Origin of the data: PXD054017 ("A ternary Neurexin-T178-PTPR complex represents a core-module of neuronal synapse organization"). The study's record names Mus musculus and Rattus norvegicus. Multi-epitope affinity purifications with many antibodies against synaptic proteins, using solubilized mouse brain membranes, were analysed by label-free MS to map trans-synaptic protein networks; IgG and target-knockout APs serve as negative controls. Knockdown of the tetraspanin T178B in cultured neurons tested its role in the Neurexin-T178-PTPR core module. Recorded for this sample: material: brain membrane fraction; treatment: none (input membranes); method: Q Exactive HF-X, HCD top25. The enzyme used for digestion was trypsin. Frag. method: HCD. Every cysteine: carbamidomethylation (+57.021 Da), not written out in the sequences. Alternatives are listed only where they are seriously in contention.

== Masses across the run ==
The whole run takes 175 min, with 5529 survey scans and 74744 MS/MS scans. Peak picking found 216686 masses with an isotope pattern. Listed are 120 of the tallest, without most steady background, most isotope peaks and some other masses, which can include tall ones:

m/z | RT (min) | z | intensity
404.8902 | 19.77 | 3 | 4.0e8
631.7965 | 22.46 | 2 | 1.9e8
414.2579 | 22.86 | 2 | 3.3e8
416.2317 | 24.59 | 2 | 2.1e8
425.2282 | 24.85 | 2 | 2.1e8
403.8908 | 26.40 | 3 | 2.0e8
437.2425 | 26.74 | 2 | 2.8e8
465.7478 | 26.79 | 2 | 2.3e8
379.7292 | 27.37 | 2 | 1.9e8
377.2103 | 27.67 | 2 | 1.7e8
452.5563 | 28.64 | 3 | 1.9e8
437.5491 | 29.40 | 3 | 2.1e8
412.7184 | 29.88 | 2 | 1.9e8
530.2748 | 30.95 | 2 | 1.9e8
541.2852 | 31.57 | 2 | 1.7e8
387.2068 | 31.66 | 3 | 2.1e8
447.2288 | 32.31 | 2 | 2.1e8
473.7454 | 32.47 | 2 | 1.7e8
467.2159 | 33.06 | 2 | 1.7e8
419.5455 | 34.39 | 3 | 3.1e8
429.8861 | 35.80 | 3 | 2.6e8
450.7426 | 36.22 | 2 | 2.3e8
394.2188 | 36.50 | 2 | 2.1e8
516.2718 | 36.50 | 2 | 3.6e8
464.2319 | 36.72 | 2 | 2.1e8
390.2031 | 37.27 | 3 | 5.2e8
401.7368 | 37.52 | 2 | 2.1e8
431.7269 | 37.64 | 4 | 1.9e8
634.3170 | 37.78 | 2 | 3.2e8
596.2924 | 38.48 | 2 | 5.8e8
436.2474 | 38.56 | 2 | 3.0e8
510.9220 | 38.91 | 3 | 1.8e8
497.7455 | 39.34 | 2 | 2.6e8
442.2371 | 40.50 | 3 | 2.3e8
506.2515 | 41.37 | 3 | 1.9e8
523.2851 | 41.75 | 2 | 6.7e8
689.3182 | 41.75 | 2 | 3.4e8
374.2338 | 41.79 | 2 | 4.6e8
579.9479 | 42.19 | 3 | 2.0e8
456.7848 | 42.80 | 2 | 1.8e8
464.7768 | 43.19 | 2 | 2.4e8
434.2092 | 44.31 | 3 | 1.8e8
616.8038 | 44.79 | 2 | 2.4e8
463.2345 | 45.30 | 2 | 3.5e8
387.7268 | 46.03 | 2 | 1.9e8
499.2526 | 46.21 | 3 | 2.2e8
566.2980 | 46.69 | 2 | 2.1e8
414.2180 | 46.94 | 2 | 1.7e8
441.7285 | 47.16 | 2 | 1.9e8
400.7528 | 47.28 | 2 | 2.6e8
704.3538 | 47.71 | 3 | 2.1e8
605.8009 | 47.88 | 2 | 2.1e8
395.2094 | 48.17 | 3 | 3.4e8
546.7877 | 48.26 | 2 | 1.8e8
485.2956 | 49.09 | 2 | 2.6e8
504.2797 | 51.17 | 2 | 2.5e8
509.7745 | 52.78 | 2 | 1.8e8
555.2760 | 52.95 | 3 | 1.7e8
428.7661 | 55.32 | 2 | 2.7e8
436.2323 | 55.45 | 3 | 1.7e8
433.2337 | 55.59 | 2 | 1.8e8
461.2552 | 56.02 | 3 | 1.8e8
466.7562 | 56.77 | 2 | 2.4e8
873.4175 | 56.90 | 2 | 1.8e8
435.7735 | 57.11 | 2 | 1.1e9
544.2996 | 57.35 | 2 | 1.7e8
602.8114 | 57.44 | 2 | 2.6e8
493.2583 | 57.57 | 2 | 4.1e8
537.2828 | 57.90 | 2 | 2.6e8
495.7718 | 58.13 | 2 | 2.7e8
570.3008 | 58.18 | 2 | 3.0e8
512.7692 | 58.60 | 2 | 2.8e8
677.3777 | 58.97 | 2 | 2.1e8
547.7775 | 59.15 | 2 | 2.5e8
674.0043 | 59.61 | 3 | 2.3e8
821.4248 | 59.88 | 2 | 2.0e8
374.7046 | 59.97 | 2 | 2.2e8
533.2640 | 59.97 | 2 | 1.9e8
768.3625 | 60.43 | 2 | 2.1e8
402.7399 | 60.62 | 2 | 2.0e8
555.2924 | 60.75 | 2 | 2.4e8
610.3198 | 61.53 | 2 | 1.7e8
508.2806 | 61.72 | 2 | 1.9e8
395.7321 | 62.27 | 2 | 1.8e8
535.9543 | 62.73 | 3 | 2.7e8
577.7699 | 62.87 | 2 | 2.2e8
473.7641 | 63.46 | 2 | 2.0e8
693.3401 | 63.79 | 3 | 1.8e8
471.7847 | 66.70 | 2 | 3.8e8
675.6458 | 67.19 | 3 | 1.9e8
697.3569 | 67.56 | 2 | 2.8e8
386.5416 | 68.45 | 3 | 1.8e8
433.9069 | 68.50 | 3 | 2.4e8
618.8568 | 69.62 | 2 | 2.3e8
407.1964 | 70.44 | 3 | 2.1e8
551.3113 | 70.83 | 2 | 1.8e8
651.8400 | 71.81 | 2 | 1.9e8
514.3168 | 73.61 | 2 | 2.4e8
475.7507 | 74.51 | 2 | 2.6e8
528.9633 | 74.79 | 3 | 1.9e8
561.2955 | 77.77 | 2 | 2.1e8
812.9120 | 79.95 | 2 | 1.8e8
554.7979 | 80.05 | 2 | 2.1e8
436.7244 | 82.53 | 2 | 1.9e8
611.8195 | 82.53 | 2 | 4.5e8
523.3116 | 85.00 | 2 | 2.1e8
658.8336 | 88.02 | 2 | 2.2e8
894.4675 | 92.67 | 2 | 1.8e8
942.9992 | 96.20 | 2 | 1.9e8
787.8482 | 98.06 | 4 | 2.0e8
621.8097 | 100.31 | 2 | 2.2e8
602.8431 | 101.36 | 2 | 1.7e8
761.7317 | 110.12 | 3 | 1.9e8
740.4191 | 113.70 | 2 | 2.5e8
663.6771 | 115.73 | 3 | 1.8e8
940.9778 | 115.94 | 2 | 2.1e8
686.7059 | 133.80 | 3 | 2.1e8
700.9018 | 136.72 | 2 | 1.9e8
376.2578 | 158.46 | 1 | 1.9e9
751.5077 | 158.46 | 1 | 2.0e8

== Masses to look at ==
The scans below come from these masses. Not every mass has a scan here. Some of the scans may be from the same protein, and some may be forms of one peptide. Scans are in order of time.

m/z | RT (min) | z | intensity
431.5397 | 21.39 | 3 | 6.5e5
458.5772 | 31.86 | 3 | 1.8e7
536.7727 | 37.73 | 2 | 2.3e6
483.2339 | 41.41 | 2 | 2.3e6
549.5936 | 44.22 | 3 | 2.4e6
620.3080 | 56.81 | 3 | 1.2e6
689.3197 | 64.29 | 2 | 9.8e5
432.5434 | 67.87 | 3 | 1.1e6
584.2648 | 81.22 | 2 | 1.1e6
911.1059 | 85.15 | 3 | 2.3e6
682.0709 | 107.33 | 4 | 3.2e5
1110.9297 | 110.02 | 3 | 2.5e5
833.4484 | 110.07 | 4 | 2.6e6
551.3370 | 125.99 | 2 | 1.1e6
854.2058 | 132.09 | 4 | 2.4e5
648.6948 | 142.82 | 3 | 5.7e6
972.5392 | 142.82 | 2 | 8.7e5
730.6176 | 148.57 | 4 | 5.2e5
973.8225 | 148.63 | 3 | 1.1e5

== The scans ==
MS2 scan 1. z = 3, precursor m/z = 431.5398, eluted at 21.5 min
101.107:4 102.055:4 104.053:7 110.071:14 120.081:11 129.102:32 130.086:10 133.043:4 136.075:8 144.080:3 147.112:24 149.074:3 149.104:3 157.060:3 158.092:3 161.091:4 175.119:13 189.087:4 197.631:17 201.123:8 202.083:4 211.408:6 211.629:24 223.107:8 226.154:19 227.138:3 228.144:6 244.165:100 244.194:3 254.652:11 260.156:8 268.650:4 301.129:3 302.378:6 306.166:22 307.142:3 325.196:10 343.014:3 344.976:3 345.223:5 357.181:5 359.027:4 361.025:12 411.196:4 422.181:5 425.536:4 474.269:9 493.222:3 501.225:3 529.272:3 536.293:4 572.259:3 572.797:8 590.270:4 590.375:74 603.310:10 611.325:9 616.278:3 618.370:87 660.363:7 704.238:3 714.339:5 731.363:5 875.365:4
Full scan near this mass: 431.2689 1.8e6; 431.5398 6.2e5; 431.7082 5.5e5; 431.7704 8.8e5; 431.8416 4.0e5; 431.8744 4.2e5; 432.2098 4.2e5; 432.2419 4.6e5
Fragment assignments: none made
Proposed sequence: unidentified

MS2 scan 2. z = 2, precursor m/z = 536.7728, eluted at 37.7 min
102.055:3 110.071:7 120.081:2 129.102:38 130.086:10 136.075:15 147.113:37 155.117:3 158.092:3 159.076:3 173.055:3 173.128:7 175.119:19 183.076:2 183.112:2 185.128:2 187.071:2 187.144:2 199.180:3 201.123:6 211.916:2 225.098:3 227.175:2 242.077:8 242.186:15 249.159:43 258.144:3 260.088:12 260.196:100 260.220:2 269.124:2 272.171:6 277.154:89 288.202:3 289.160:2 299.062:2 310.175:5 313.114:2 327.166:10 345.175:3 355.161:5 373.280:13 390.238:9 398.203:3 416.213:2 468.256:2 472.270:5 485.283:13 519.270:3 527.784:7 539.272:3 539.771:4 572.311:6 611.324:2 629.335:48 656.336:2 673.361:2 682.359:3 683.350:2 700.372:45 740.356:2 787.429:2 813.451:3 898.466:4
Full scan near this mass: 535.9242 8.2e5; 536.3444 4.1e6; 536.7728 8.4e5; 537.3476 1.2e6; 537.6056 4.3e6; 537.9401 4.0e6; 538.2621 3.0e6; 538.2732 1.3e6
Fragment assignments: {"y1 +R": 175.119, "y2 +N": 289.160, "y4 +PV": 485.283, "y5 +S": 572.311, "y6 +G": 629.335, "y7 +A": 700.372, "y8 +L": 813.451, "b2 +GD": 173.055, "b3 +S": 260.088, "y1-NH3": 158.092, "y4-NH3": 468.256, "y6-H2O": 611.324, "y7-H2O": 682.359, "y7-NH3": 683.350, "b3-H2O": 242.077, "b4-H2O": 355.161, "int(SPVN)": 398.203}
Proposed sequence: GDSLAGSPVNR
ID confidence: very high, 99%

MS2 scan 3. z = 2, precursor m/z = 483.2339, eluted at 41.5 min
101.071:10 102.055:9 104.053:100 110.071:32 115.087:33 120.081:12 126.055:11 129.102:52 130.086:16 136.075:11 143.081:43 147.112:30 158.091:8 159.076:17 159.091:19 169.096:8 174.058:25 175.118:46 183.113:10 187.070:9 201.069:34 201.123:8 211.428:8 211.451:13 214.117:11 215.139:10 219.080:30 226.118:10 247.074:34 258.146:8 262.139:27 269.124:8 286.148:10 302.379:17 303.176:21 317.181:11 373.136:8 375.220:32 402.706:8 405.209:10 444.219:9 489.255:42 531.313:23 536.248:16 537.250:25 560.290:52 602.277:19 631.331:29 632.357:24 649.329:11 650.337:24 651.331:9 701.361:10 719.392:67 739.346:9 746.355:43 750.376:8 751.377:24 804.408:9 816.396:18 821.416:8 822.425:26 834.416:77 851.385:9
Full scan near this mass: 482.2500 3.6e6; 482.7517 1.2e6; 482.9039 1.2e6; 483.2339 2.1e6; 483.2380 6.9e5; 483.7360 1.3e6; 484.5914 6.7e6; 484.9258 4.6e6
Fragment assignments: {"y1 +K": 147.112, "y2 +D": 262.139, "y3 +L": 375.220, "y5 +GV": 531.313, "y6 +T": 632.357, "y7 +S": 719.392, "y8 +D": 834.416, "b2 +MD": 247.074, "y1-H2O": 129.102, "y1-NH3": 130.086, "a2": 219.080, "int(TGV)": 258.146, "Imm-M": 104.053}
Proposed sequence: MDSTGVLDK
ID confidence: very high, 99%

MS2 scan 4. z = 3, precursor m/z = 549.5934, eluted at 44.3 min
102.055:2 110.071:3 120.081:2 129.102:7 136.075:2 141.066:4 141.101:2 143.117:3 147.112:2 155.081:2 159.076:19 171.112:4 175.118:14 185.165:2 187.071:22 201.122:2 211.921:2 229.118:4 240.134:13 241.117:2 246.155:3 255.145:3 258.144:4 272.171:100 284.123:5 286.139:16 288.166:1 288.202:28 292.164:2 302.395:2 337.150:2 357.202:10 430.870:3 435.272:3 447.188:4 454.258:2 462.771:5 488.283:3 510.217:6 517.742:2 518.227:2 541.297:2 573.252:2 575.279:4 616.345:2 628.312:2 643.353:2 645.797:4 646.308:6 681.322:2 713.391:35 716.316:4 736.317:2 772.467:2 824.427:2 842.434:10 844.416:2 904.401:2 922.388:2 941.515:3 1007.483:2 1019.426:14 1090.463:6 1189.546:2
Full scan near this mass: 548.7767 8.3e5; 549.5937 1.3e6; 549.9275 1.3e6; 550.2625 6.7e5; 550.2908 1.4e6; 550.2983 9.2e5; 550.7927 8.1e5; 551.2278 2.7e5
Fragment assignments: {"y1 +R": 175.118, "y2 +P": 272.171, "y6": 716.316, "y7 +K": 844.416, "y8 +Y": 1007.483, "y11 2+ +PGE": 645.797, "y12 2+ +A": 681.322, "b2 +DA": 187.071, "b3 +V": 286.139, "y2-NH3": 255.145, "a2": 159.076, "a3": 258.144, "int(AV-CO)": 143.117, "int(PG)": 155.081, "int(AV)": 171.112, "int(PGE)": 284.123, "int(YK)": 292.164, "int(PGEY)": 447.188, "int(PGEYK)": 575.279, "int(PGEYKA)": 646.308, "Imm-E": 102.055, "Imm-Y": 136.075}
Proposed sequence: DAVAPGEYKAEEDPR
ID confidence: very high, 99%

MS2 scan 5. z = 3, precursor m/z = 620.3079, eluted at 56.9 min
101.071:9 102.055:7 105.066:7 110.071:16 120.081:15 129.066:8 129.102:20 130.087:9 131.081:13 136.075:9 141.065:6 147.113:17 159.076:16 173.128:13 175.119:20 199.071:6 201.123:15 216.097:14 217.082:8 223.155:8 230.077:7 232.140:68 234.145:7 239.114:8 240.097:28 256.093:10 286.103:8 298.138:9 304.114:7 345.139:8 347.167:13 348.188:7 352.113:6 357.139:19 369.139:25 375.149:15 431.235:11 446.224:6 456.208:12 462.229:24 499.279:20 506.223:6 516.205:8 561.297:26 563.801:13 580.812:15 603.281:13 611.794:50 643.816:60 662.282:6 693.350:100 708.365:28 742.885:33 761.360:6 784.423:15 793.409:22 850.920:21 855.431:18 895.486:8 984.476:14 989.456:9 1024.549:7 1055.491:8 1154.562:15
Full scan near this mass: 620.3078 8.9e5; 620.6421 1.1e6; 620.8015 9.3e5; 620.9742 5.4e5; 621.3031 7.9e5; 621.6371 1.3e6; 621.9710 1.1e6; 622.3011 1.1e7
Fragment assignments: {"y1 +R": 175.119, "y2 +G": 232.140, "y3 +N[+0.9840]": 347.167, "y7": 784.423, "y9 2+ +GR": 499.279, "y10 2+ +E": 563.801, "y11 2+ +C": 643.816, "y12 2+ +V": 693.350, "y13 2+ +V": 742.885, "y14 2+ +T": 793.409, "y15 2+ +D": 850.920, "b2 +AS": 159.076, "b4 +DT": 375.149, "b2-H2O": 141.065, "b3-H2O": 256.093, "b4-H2O": 357.139, "b5-H2O": 456.208, "a2": 131.081, "int(TV-CO)": 173.128, "int(DT-H2O)": 199.071, "int(TV)": 201.123, "int(DT)": 217.082, "int(SDT-H2O)": 286.103, "int(SDT)": 304.114, "Imm-Q": 101.071, "Imm-E": 102.055}
Proposed sequence: ASDTVVCEGRPQVLN[+0.9840]GR
ID confidence: very high, 99%

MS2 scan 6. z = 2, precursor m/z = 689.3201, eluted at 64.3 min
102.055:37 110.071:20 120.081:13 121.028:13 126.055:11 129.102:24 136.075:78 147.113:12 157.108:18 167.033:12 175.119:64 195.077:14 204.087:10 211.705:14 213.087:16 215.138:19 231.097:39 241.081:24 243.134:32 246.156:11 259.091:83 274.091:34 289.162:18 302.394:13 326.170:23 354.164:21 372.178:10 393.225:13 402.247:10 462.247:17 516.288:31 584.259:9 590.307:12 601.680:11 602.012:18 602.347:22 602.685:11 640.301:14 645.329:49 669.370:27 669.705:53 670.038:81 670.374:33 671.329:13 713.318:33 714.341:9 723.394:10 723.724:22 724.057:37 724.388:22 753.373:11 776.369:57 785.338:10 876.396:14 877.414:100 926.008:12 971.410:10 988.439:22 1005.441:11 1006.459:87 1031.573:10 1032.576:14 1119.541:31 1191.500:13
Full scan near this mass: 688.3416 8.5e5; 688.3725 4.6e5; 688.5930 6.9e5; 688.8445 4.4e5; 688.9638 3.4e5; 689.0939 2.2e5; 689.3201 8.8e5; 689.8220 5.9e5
Fragment assignments: {"y1 +R": 175.119, "y2 +N": 289.162, "y3 +L": 402.247, "y4 +N": 516.288, "y5 +E": 645.329, "y6 +M": 776.369, "y7 +T": 877.414, "y8 +E": 1006.459, "y9 +I": 1119.541, "b2 +EE": 259.091, "b3 +I": 372.178, "y1-H2O": 157.108, "y8-H2O": 988.439, "b2-H2O": 241.081, "b3-H2O": 354.164, "b5-H2O": 584.259, "a1": 102.055, "a2": 231.097, "int(EI-CO)": 215.138, "int(EI)": 243.134}
Proposed sequence: EEIETMENLNR
ID confidence: very high, 99%

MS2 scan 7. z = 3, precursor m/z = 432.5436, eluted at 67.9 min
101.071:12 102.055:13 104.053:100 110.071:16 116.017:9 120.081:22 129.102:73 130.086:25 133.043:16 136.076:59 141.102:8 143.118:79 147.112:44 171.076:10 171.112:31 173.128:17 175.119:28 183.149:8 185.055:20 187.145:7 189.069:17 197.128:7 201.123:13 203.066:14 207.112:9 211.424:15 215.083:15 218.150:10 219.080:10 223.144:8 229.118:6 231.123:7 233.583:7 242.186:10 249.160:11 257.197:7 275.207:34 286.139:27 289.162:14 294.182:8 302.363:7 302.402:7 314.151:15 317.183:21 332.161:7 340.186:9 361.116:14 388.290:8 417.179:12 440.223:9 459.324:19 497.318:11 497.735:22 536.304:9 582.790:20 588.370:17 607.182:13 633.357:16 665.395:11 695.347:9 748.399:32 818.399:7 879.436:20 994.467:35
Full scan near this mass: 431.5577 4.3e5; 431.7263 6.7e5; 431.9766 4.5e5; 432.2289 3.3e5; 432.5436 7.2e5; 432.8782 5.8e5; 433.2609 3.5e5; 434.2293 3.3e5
Fragment assignments: {"y1 +K": 147.112, "y2 +K": 275.207, "y3 +I": 388.290, "y4 +A": 459.324, "y5 +E": 588.370, "y6 +C": 748.399, "y7 +M": 879.436, "y7 2+": 440.223, "y8 +D": 994.467, "y8 2+": 497.735, "y8 3+": 332.161, "y10 2+ +GL": 582.790, "b2 +MG": 189.069, "b4 +LD": 417.179, "y1-H2O": 129.102, "y1-NH3": 130.086, "y2-H2O": 257.197, "int(GLD)": 286.139, "int(CEA)": 361.116, "Imm-E": 102.055, "Imm-M": 104.053, "Imm-C(cam)": 133.043}
Proposed sequence: MGLDMCEAIKK
ID confidence: very high, 99%

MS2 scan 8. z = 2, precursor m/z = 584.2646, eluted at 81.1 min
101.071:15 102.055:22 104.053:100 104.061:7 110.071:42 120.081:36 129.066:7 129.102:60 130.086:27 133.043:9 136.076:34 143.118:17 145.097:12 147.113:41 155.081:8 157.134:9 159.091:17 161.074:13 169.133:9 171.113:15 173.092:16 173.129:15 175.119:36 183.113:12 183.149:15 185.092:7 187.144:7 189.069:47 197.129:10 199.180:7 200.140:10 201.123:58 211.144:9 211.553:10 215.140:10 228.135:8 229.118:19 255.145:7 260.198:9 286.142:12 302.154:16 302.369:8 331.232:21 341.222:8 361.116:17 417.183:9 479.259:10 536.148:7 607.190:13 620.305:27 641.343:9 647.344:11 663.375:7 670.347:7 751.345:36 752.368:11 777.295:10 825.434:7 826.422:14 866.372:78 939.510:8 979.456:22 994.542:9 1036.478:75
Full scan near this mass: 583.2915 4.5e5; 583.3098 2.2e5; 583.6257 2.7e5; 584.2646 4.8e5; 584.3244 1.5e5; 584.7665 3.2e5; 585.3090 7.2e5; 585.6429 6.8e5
Compared with scan 7, the neutral mass is about 128.09 Da lighter. Shared peaks include that scan's b2, b4 and y1. Shifted by that mass: scan 7's y3 to 260.198 (y2 here), y4 to 331.232 (y3 here), y6 to 620.305 (y5 here), y7 to 751.345 (y6 here), y8 to 866.372 (y7 here).
Fragment assignments: {"y1 +K": 147.113, "y2 +I": 260.198, "y3 +A": 331.232, "y5 +CE": 620.305, "y6 +M": 751.345, "y7 +D": 866.372, "y8 +L": 979.456, "y9 +G": 1036.478, "b2 +MG": 189.069, "b3 +L": 302.154, "b4 +D": 417.183, "y1-H2O": 129.102, "y1-NH3": 130.086, "a2": 161.074, "int(GL-CO)": 143.118, "int(GL)": 171.113, "int(LD-CO)": 201.123, "int(LD)": 229.118, "int(GLD)": 286.142, "int(CEA)": 361.116, "int(DMCE)": 536.148, "Imm-E": 102.055, "Imm-M": 104.053, "Imm-C(cam)": 133.043}
Proposed sequence: MGLDMCEAIK
ID confidence: very high, 99%

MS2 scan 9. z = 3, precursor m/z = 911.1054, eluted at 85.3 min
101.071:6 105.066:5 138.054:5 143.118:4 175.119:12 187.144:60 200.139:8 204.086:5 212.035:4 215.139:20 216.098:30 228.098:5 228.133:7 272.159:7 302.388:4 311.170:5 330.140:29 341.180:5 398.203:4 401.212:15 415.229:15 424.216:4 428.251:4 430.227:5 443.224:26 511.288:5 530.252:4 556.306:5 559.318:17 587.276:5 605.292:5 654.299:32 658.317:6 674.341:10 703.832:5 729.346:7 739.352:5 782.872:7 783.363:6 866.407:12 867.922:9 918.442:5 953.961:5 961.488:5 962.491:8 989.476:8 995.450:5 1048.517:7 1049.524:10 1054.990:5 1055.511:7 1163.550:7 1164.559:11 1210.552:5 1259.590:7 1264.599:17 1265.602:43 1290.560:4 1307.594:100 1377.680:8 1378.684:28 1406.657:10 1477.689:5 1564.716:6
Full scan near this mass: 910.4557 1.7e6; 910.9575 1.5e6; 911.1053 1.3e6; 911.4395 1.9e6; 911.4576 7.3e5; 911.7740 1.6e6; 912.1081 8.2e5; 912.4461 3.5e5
Fragment assignments: {"y1 +R": 175.119, "y3 +PE": 401.212, "y4 +E": 530.252, "y5 +Q": 658.317, "y6 +A": 729.346, "y7 +H": 866.407, "y8 +E": 995.450, "y10 +SQ": 1210.552, "y11 +P": 1307.594, "y11 2+": 654.299, "y12 +V": 1406.657, "y12 2+": 703.832, "y13 +A": 1477.689, "y13 2+": 739.352, "y14 +S": 1564.716, "y14 2+": 782.872, "y16 2+ +GL": 867.922, "y17 2+ +T": 918.442, "y18 2+ +A": 953.961, "y19 2+ +A": 989.476, "y20 2+ +M": 1054.990, "b2 +TI": 215.139, "b3 +G": 272.159, "y11-NH3": 1290.560, "b4-H2O": 341.180, "b6-H2O": 605.292, "a2": 187.144, "int(SQ)": 216.098, "Imm-Q": 101.071, "y14 2+ iso1": 783.363}
Proposed sequence: TIGSTYMAATGLSAVPSQEHAQEPER
ID confidence: very high, 99%

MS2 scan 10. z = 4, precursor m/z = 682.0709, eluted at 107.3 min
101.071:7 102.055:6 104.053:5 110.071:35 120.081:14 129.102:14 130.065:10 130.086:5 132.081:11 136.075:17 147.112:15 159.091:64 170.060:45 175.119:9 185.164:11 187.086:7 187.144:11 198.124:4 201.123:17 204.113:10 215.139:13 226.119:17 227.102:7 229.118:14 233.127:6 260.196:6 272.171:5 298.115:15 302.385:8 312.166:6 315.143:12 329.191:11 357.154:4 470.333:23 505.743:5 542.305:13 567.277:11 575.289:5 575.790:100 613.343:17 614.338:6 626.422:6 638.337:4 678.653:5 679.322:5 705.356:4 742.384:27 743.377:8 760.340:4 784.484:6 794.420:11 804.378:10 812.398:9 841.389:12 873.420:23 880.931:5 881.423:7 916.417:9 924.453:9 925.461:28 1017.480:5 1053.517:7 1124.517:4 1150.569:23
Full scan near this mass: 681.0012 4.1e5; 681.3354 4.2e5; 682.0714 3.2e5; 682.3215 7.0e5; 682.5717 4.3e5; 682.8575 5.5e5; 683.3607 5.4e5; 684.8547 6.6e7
Fragment assignments: {"y1 +R": 175.119, "y3 +PG": 329.191, "y6 +GGV": 542.305, "y7 +A": 613.343, "y8 +E": 742.384, "y9 +M": 873.420, "y10 2+ +H": 505.743, "y11 +N": 1124.517, "y14 2+ +TLA": 705.356, "y16 2+ +DV": 812.398, "y17 2+ +H": 880.931, "y18 2+ +S": 924.453, "y19 2+ +W": 1017.480, "y19 3+": 678.653, "y22 3+ +YDV": 804.378, "b2 +WQ": 315.143, "y3-NH3": 312.166, "b2-NH3": 298.115, "Imm-Q": 101.071, "Imm-E": 102.055, "Imm-M": 104.053, "Imm-H": 110.071, "Imm-Y": 136.075, "Imm-W": 159.091, "y7 iso1": 614.338, "y8 iso1": 743.377, "y17 2+ iso1": 881.423}
Proposed sequence: WQYDVWSHDVTLANHMEAGGVPGR
ID confidence: very high, 99%
Apparently also in the isolation window: LTPQMFQQLMK (2+, m/z 682.86): y1 147.112, b2 215.139, y6 794.420, y7 925.461, y8 1053.517, y9 1150.569

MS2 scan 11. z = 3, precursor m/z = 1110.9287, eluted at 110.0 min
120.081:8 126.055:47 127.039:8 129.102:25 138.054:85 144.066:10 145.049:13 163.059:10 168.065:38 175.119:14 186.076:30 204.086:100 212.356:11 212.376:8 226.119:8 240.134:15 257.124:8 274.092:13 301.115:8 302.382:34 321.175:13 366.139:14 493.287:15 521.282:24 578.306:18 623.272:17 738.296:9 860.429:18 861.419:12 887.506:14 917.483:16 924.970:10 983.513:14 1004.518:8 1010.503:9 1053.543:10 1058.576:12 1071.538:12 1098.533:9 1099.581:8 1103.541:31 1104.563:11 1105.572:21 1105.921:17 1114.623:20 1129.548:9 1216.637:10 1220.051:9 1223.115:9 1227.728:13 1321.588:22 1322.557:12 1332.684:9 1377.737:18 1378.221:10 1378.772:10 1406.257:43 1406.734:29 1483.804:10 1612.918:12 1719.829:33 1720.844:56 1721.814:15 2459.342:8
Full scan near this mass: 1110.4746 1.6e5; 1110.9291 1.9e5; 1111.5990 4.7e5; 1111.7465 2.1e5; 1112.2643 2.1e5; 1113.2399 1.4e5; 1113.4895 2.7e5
Fragment assignments: {"y1 +R": 175.119, "y8": 860.429, "y9 +G": 917.483, "y10 +W": 1103.541, "y11 +I": 1216.637, "y15": 1719.829, "b5": 521.282, "b6 +G": 578.306, "b9 +PVI": 887.506, "b12 +AGV": 1114.623, "b13 +I": 1227.728, "b16 +GAQ": 1483.804, "b22-H2O 2+": 1105.572, "a2": 129.102, "a5": 493.287, "int(GAQ)": 257.124, "y8 iso1": 861.419, "y10 iso1": 1104.563, "y15 iso1": 1720.844}
Proposed sequence: VGINHGPVIAGVIGAQKPQYDIWGNTVNVASR
ID confidence: high, 90%

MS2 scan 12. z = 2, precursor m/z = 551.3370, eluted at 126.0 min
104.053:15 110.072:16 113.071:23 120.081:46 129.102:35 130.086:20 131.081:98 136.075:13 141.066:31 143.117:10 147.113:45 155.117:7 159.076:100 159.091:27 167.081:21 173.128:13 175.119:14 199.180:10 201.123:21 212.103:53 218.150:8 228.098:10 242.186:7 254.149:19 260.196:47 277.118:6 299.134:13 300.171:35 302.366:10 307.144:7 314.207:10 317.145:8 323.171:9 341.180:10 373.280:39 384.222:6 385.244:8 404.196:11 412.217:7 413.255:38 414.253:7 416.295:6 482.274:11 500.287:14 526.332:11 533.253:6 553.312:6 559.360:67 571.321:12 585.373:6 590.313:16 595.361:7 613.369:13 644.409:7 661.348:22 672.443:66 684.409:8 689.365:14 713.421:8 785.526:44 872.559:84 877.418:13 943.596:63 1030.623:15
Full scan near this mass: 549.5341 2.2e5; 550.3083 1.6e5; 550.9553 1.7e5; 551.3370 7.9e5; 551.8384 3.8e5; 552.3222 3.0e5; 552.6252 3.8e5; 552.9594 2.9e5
Fragment assignments: {"y1 +K": 147.113, "y2 +L": 260.196, "y3 +L": 373.280, "y4 +W": 559.360, "y5 +L": 672.443, "y6 +L": 785.526, "y7 +S": 872.559, "y8 +A": 943.596, "y9 +S": 1030.623, "b2 +AS": 159.076, "b4 +AS": 317.145, "y1-H2O": 129.102, "y1-NH3": 130.086, "y2-H2O": 242.186, "b2-H2O": 141.066, "b3-H2O": 212.103, "b4-H2O": 299.134, "b5-H2O": 412.217, "a2": 131.081, "int(SL-CO)": 173.128, "int(SL)": 201.123, "int(LW)": 300.171, "int(SLL)": 314.207, "int(ASLL)": 385.244, "int(LLW)": 413.255, "int(SLLW)": 500.287, "int(LLWL)": 526.332, "Imm-W": 159.091, "int(LLW) iso1": 414.253}
Proposed sequence: ASASLLWLLK
ID confidence: very high, 99%

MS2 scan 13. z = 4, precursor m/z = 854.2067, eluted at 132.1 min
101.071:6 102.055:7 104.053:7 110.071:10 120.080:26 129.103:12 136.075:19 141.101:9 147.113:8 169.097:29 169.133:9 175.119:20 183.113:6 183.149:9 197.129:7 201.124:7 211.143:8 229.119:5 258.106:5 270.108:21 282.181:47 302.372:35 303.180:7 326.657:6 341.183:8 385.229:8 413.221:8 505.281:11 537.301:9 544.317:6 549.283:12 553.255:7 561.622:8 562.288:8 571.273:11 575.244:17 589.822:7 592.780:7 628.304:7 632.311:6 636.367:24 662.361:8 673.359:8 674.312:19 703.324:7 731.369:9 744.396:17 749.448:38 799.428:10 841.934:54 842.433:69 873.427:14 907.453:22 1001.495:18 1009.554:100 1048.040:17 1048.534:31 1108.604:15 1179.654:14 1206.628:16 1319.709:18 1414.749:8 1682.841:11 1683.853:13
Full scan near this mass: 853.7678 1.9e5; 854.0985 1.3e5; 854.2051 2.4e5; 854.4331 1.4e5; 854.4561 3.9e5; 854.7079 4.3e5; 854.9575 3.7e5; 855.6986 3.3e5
Fragment assignments: {"y1 +R": 175.119, "y4 +TSW": 549.283, "y5 +L": 662.361, "y6 +H": 799.428, "y8 +PL": 1009.554, "y8 2+": 505.281, "y9 +V": 1108.604, "y10 +A": 1179.654, "y15": 1682.841, "y15 2+": 841.934, "y15 3+": 561.622, "y16 2+ +M": 907.453, "y19 2+ +PAI": 1048.040, "b2 +LD": 229.119, "b6": 571.273, "b12": 1206.628, "b13 +L": 1319.709, "b15 2+ +PA": 744.396, "b6-H2O": 553.255, "a2": 201.124, "int(AP-CO)": 141.101, "int(AP)": 169.097, "int(PV-CO)": 169.133, "int(LP-CO)": 183.149, "int(PV)": 197.129, "int(LP)": 211.143, "int(PGD)": 270.108, "int(LPA)": 282.181, "int(PDK)": 341.183, "int(PAIM)": 413.221, "int(PDKPV)": 537.301, "int(PGDSFA)": 575.244, "int(PDKPVV)": 636.367, "Imm-M": 104.053, "Imm-H": 110.071, "Imm-F": 120.080, "y15 2+ iso1": 842.433, "y19 2+ iso1": 1048.534, "y15 iso1": 1683.853}
Proposed sequence: LDSPSAPDKPVVLPAIMPGDSFAVPLHLTSWR
ID confidence: high, 90%

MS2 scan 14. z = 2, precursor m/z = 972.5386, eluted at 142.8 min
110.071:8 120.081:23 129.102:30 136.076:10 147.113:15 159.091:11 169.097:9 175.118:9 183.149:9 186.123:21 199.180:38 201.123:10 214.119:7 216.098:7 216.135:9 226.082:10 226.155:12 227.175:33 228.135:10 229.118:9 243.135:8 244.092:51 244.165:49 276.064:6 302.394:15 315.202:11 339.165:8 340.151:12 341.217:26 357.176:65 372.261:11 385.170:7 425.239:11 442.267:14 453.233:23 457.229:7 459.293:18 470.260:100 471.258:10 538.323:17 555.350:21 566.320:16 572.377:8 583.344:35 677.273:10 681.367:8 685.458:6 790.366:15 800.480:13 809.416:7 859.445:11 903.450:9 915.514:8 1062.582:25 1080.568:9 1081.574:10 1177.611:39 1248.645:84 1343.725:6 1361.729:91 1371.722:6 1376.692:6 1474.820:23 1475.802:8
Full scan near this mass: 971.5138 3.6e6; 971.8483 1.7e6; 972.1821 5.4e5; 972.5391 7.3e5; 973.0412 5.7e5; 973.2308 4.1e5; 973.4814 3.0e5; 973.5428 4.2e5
Fragment assignments: {"y1 +K": 147.113, "y2 +P": 244.165, "y3 +K": 372.261, "y4 +S": 459.293, "y5 +L": 572.377, "y6 +L": 685.458, "y7 +D": 800.480, "y8 +D": 915.514, "y9 +F": 1062.582, "y10 +D": 1177.611, "y11 +A": 1248.645, "y12 +I": 1361.729, "y12 2+": 681.367, "y13 +I": 1474.820, "y15 2+ +NE": 859.445, "b2 +LL": 227.175, "b3 +N": 341.217, "b4 +E": 470.260, "b5 +I": 583.344, "y1-H2O": 129.102, "y2-H2O": 226.155, "y4-NH3": 442.267, "y5-NH3": 555.350, "y12-H2O": 1343.725, "b4-NH3": 453.233, "b5-NH3": 566.320, "a2": 199.180, "int(LS)": 201.123, "int(NE-CO)": 216.098, "int(SK)": 216.135, "int(NE-H2O)": 226.082, "int(LN)": 228.135, "int(DL)": 229.118, "int(EI)": 243.135, "int(NE)": 244.092, "int(LNE-H2O)": 339.165, "int(LNE)": 357.176, "int(DDLL)": 457.229, "Imm-F": 120.081, "b4 iso1": 471.258, "y13 iso1": 1475.802}
Proposed sequence: LLNEIIADFDDLLSKPK
ID confidence: very high, 99%

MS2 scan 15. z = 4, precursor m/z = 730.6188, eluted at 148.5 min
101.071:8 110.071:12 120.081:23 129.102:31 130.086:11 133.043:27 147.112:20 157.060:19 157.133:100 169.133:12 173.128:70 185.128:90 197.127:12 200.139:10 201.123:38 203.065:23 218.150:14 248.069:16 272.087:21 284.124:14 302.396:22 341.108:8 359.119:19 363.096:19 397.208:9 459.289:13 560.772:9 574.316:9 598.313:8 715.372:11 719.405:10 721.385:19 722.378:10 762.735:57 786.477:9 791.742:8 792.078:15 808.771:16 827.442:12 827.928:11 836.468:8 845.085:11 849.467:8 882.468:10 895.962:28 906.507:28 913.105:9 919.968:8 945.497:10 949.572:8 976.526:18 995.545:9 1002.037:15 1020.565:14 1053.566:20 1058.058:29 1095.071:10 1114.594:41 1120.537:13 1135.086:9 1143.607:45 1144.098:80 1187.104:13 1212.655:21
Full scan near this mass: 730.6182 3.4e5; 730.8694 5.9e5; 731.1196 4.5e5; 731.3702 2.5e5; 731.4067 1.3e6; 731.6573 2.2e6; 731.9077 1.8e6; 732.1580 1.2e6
Fragment assignments: {"y1 +K": 147.112, "y2 +A": 218.150, "y4 +QI": 459.289, "y5 +D": 574.316, "y6 +F": 721.385, "y7 +K": 849.467, "y8 +G": 906.507, "y9 +F": 1053.566, "y14 2+": 827.442, "y15 2+ +H": 895.962, "y16 2+ +V": 945.497, "y17 2+ +L": 1002.037, "y19 2+ +GE": 1095.071, "y20 2+ +P": 1143.607, "y20 3+": 762.735, "y21 2+ +S": 1187.104, "y21 3+": 791.742, "y22 3+ +C": 845.085, "b2 +LA": 185.128, "y1-H2O": 129.102, "y1-NH3": 130.086, "y2-H2O": 200.139, "y2-NH3": 201.123, "y18-NH3 2+": 1058.058, "y20-NH3 2+": 1135.086, "a2": 157.133, "int(SD)": 203.065, "int(CS)": 248.069, "int(PGE)": 284.124, "int(SDC)": 363.096, "int(PGEL)": 397.208, "Imm-Q": 101.071, "Imm-H": 110.071, "Imm-F": 120.081, "Imm-C(cam)": 133.043, "y6 iso1": 722.378, "y21 3+ iso1": 792.078, "y20 2+ iso1": 1144.098}
Proposed sequence: LASDCSPGELVHMLNELFGKFDQIAK
ID confidence: very high, 99%

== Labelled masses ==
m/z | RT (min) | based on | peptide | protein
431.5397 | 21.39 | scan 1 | unlabelled | -
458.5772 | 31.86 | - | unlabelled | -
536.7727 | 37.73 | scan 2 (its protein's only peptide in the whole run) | GDSLAGSPVNR | Cnnm1 (rests on one peptide)
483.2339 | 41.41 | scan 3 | MDSTGVLDK | Adcy2
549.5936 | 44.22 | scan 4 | DAVAPGEYKAEEDPR | Pitpnm1
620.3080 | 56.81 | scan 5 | ASDTVVCEGRPQVLN[+0.9840]GR | Pitpnm1
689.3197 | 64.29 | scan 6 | EEIETMENLNR | Adcy2
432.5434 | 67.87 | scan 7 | MGLDMCEAIKK | Adcy2
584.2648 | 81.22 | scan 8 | MGLDMCEAIK | Adcy2
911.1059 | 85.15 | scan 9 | TIGSTYMAATGLSAVPSQEHAQEPER | Adcy2
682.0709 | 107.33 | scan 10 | WQYDVWSHDVTLANHMEAGGVPGR | Adcy2 (or a close relative)
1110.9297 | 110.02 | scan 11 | VGINHGPVIAGVIGAQKPQYDIWGNTVNVASR | Adcy2
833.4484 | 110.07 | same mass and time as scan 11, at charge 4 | VGINHGPVIAGVIGAQKPQYDIWGNTVNVASR | Adcy2
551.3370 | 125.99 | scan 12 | ASASLLWLLK | Adcy2
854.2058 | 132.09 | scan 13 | LDSPSAPDKPVVLPAIMPGDSFAVPLHLTSWR | Vps13d
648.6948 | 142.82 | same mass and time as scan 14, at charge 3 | LLNEIIADFDDLLSKPK | Adcy2
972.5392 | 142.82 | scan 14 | LLNEIIADFDDLLSKPK | Adcy2
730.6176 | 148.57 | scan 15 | LASDCSPGELVHMLNELFGKFDQIAK | Adcy2
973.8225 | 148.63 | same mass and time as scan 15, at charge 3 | LASDCSPGELVHMLNELFGKFDQIAK | Adcy2

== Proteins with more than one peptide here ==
- Scans 3, 6, 7, 8, 9, 10, 11, 12, 14 and 15: 10 peptides of Adenylate cyclase type 2 (Adcy2, Q80TL1). These scans cover residues 301-326, 360-370, 400-423, 657-666, 842-852, 914-930, 939-964 and 998-1038 of its 1090 residues. 1 of the peptides could also come from a close relative.
- Scans 4 and 5: 2 peptides of Membrane-associated phosphatidylinositol transfer protein 1 (Pitpnm1, O35954). These scans cover residues 146-160 and 921-937 of its 1243 residues.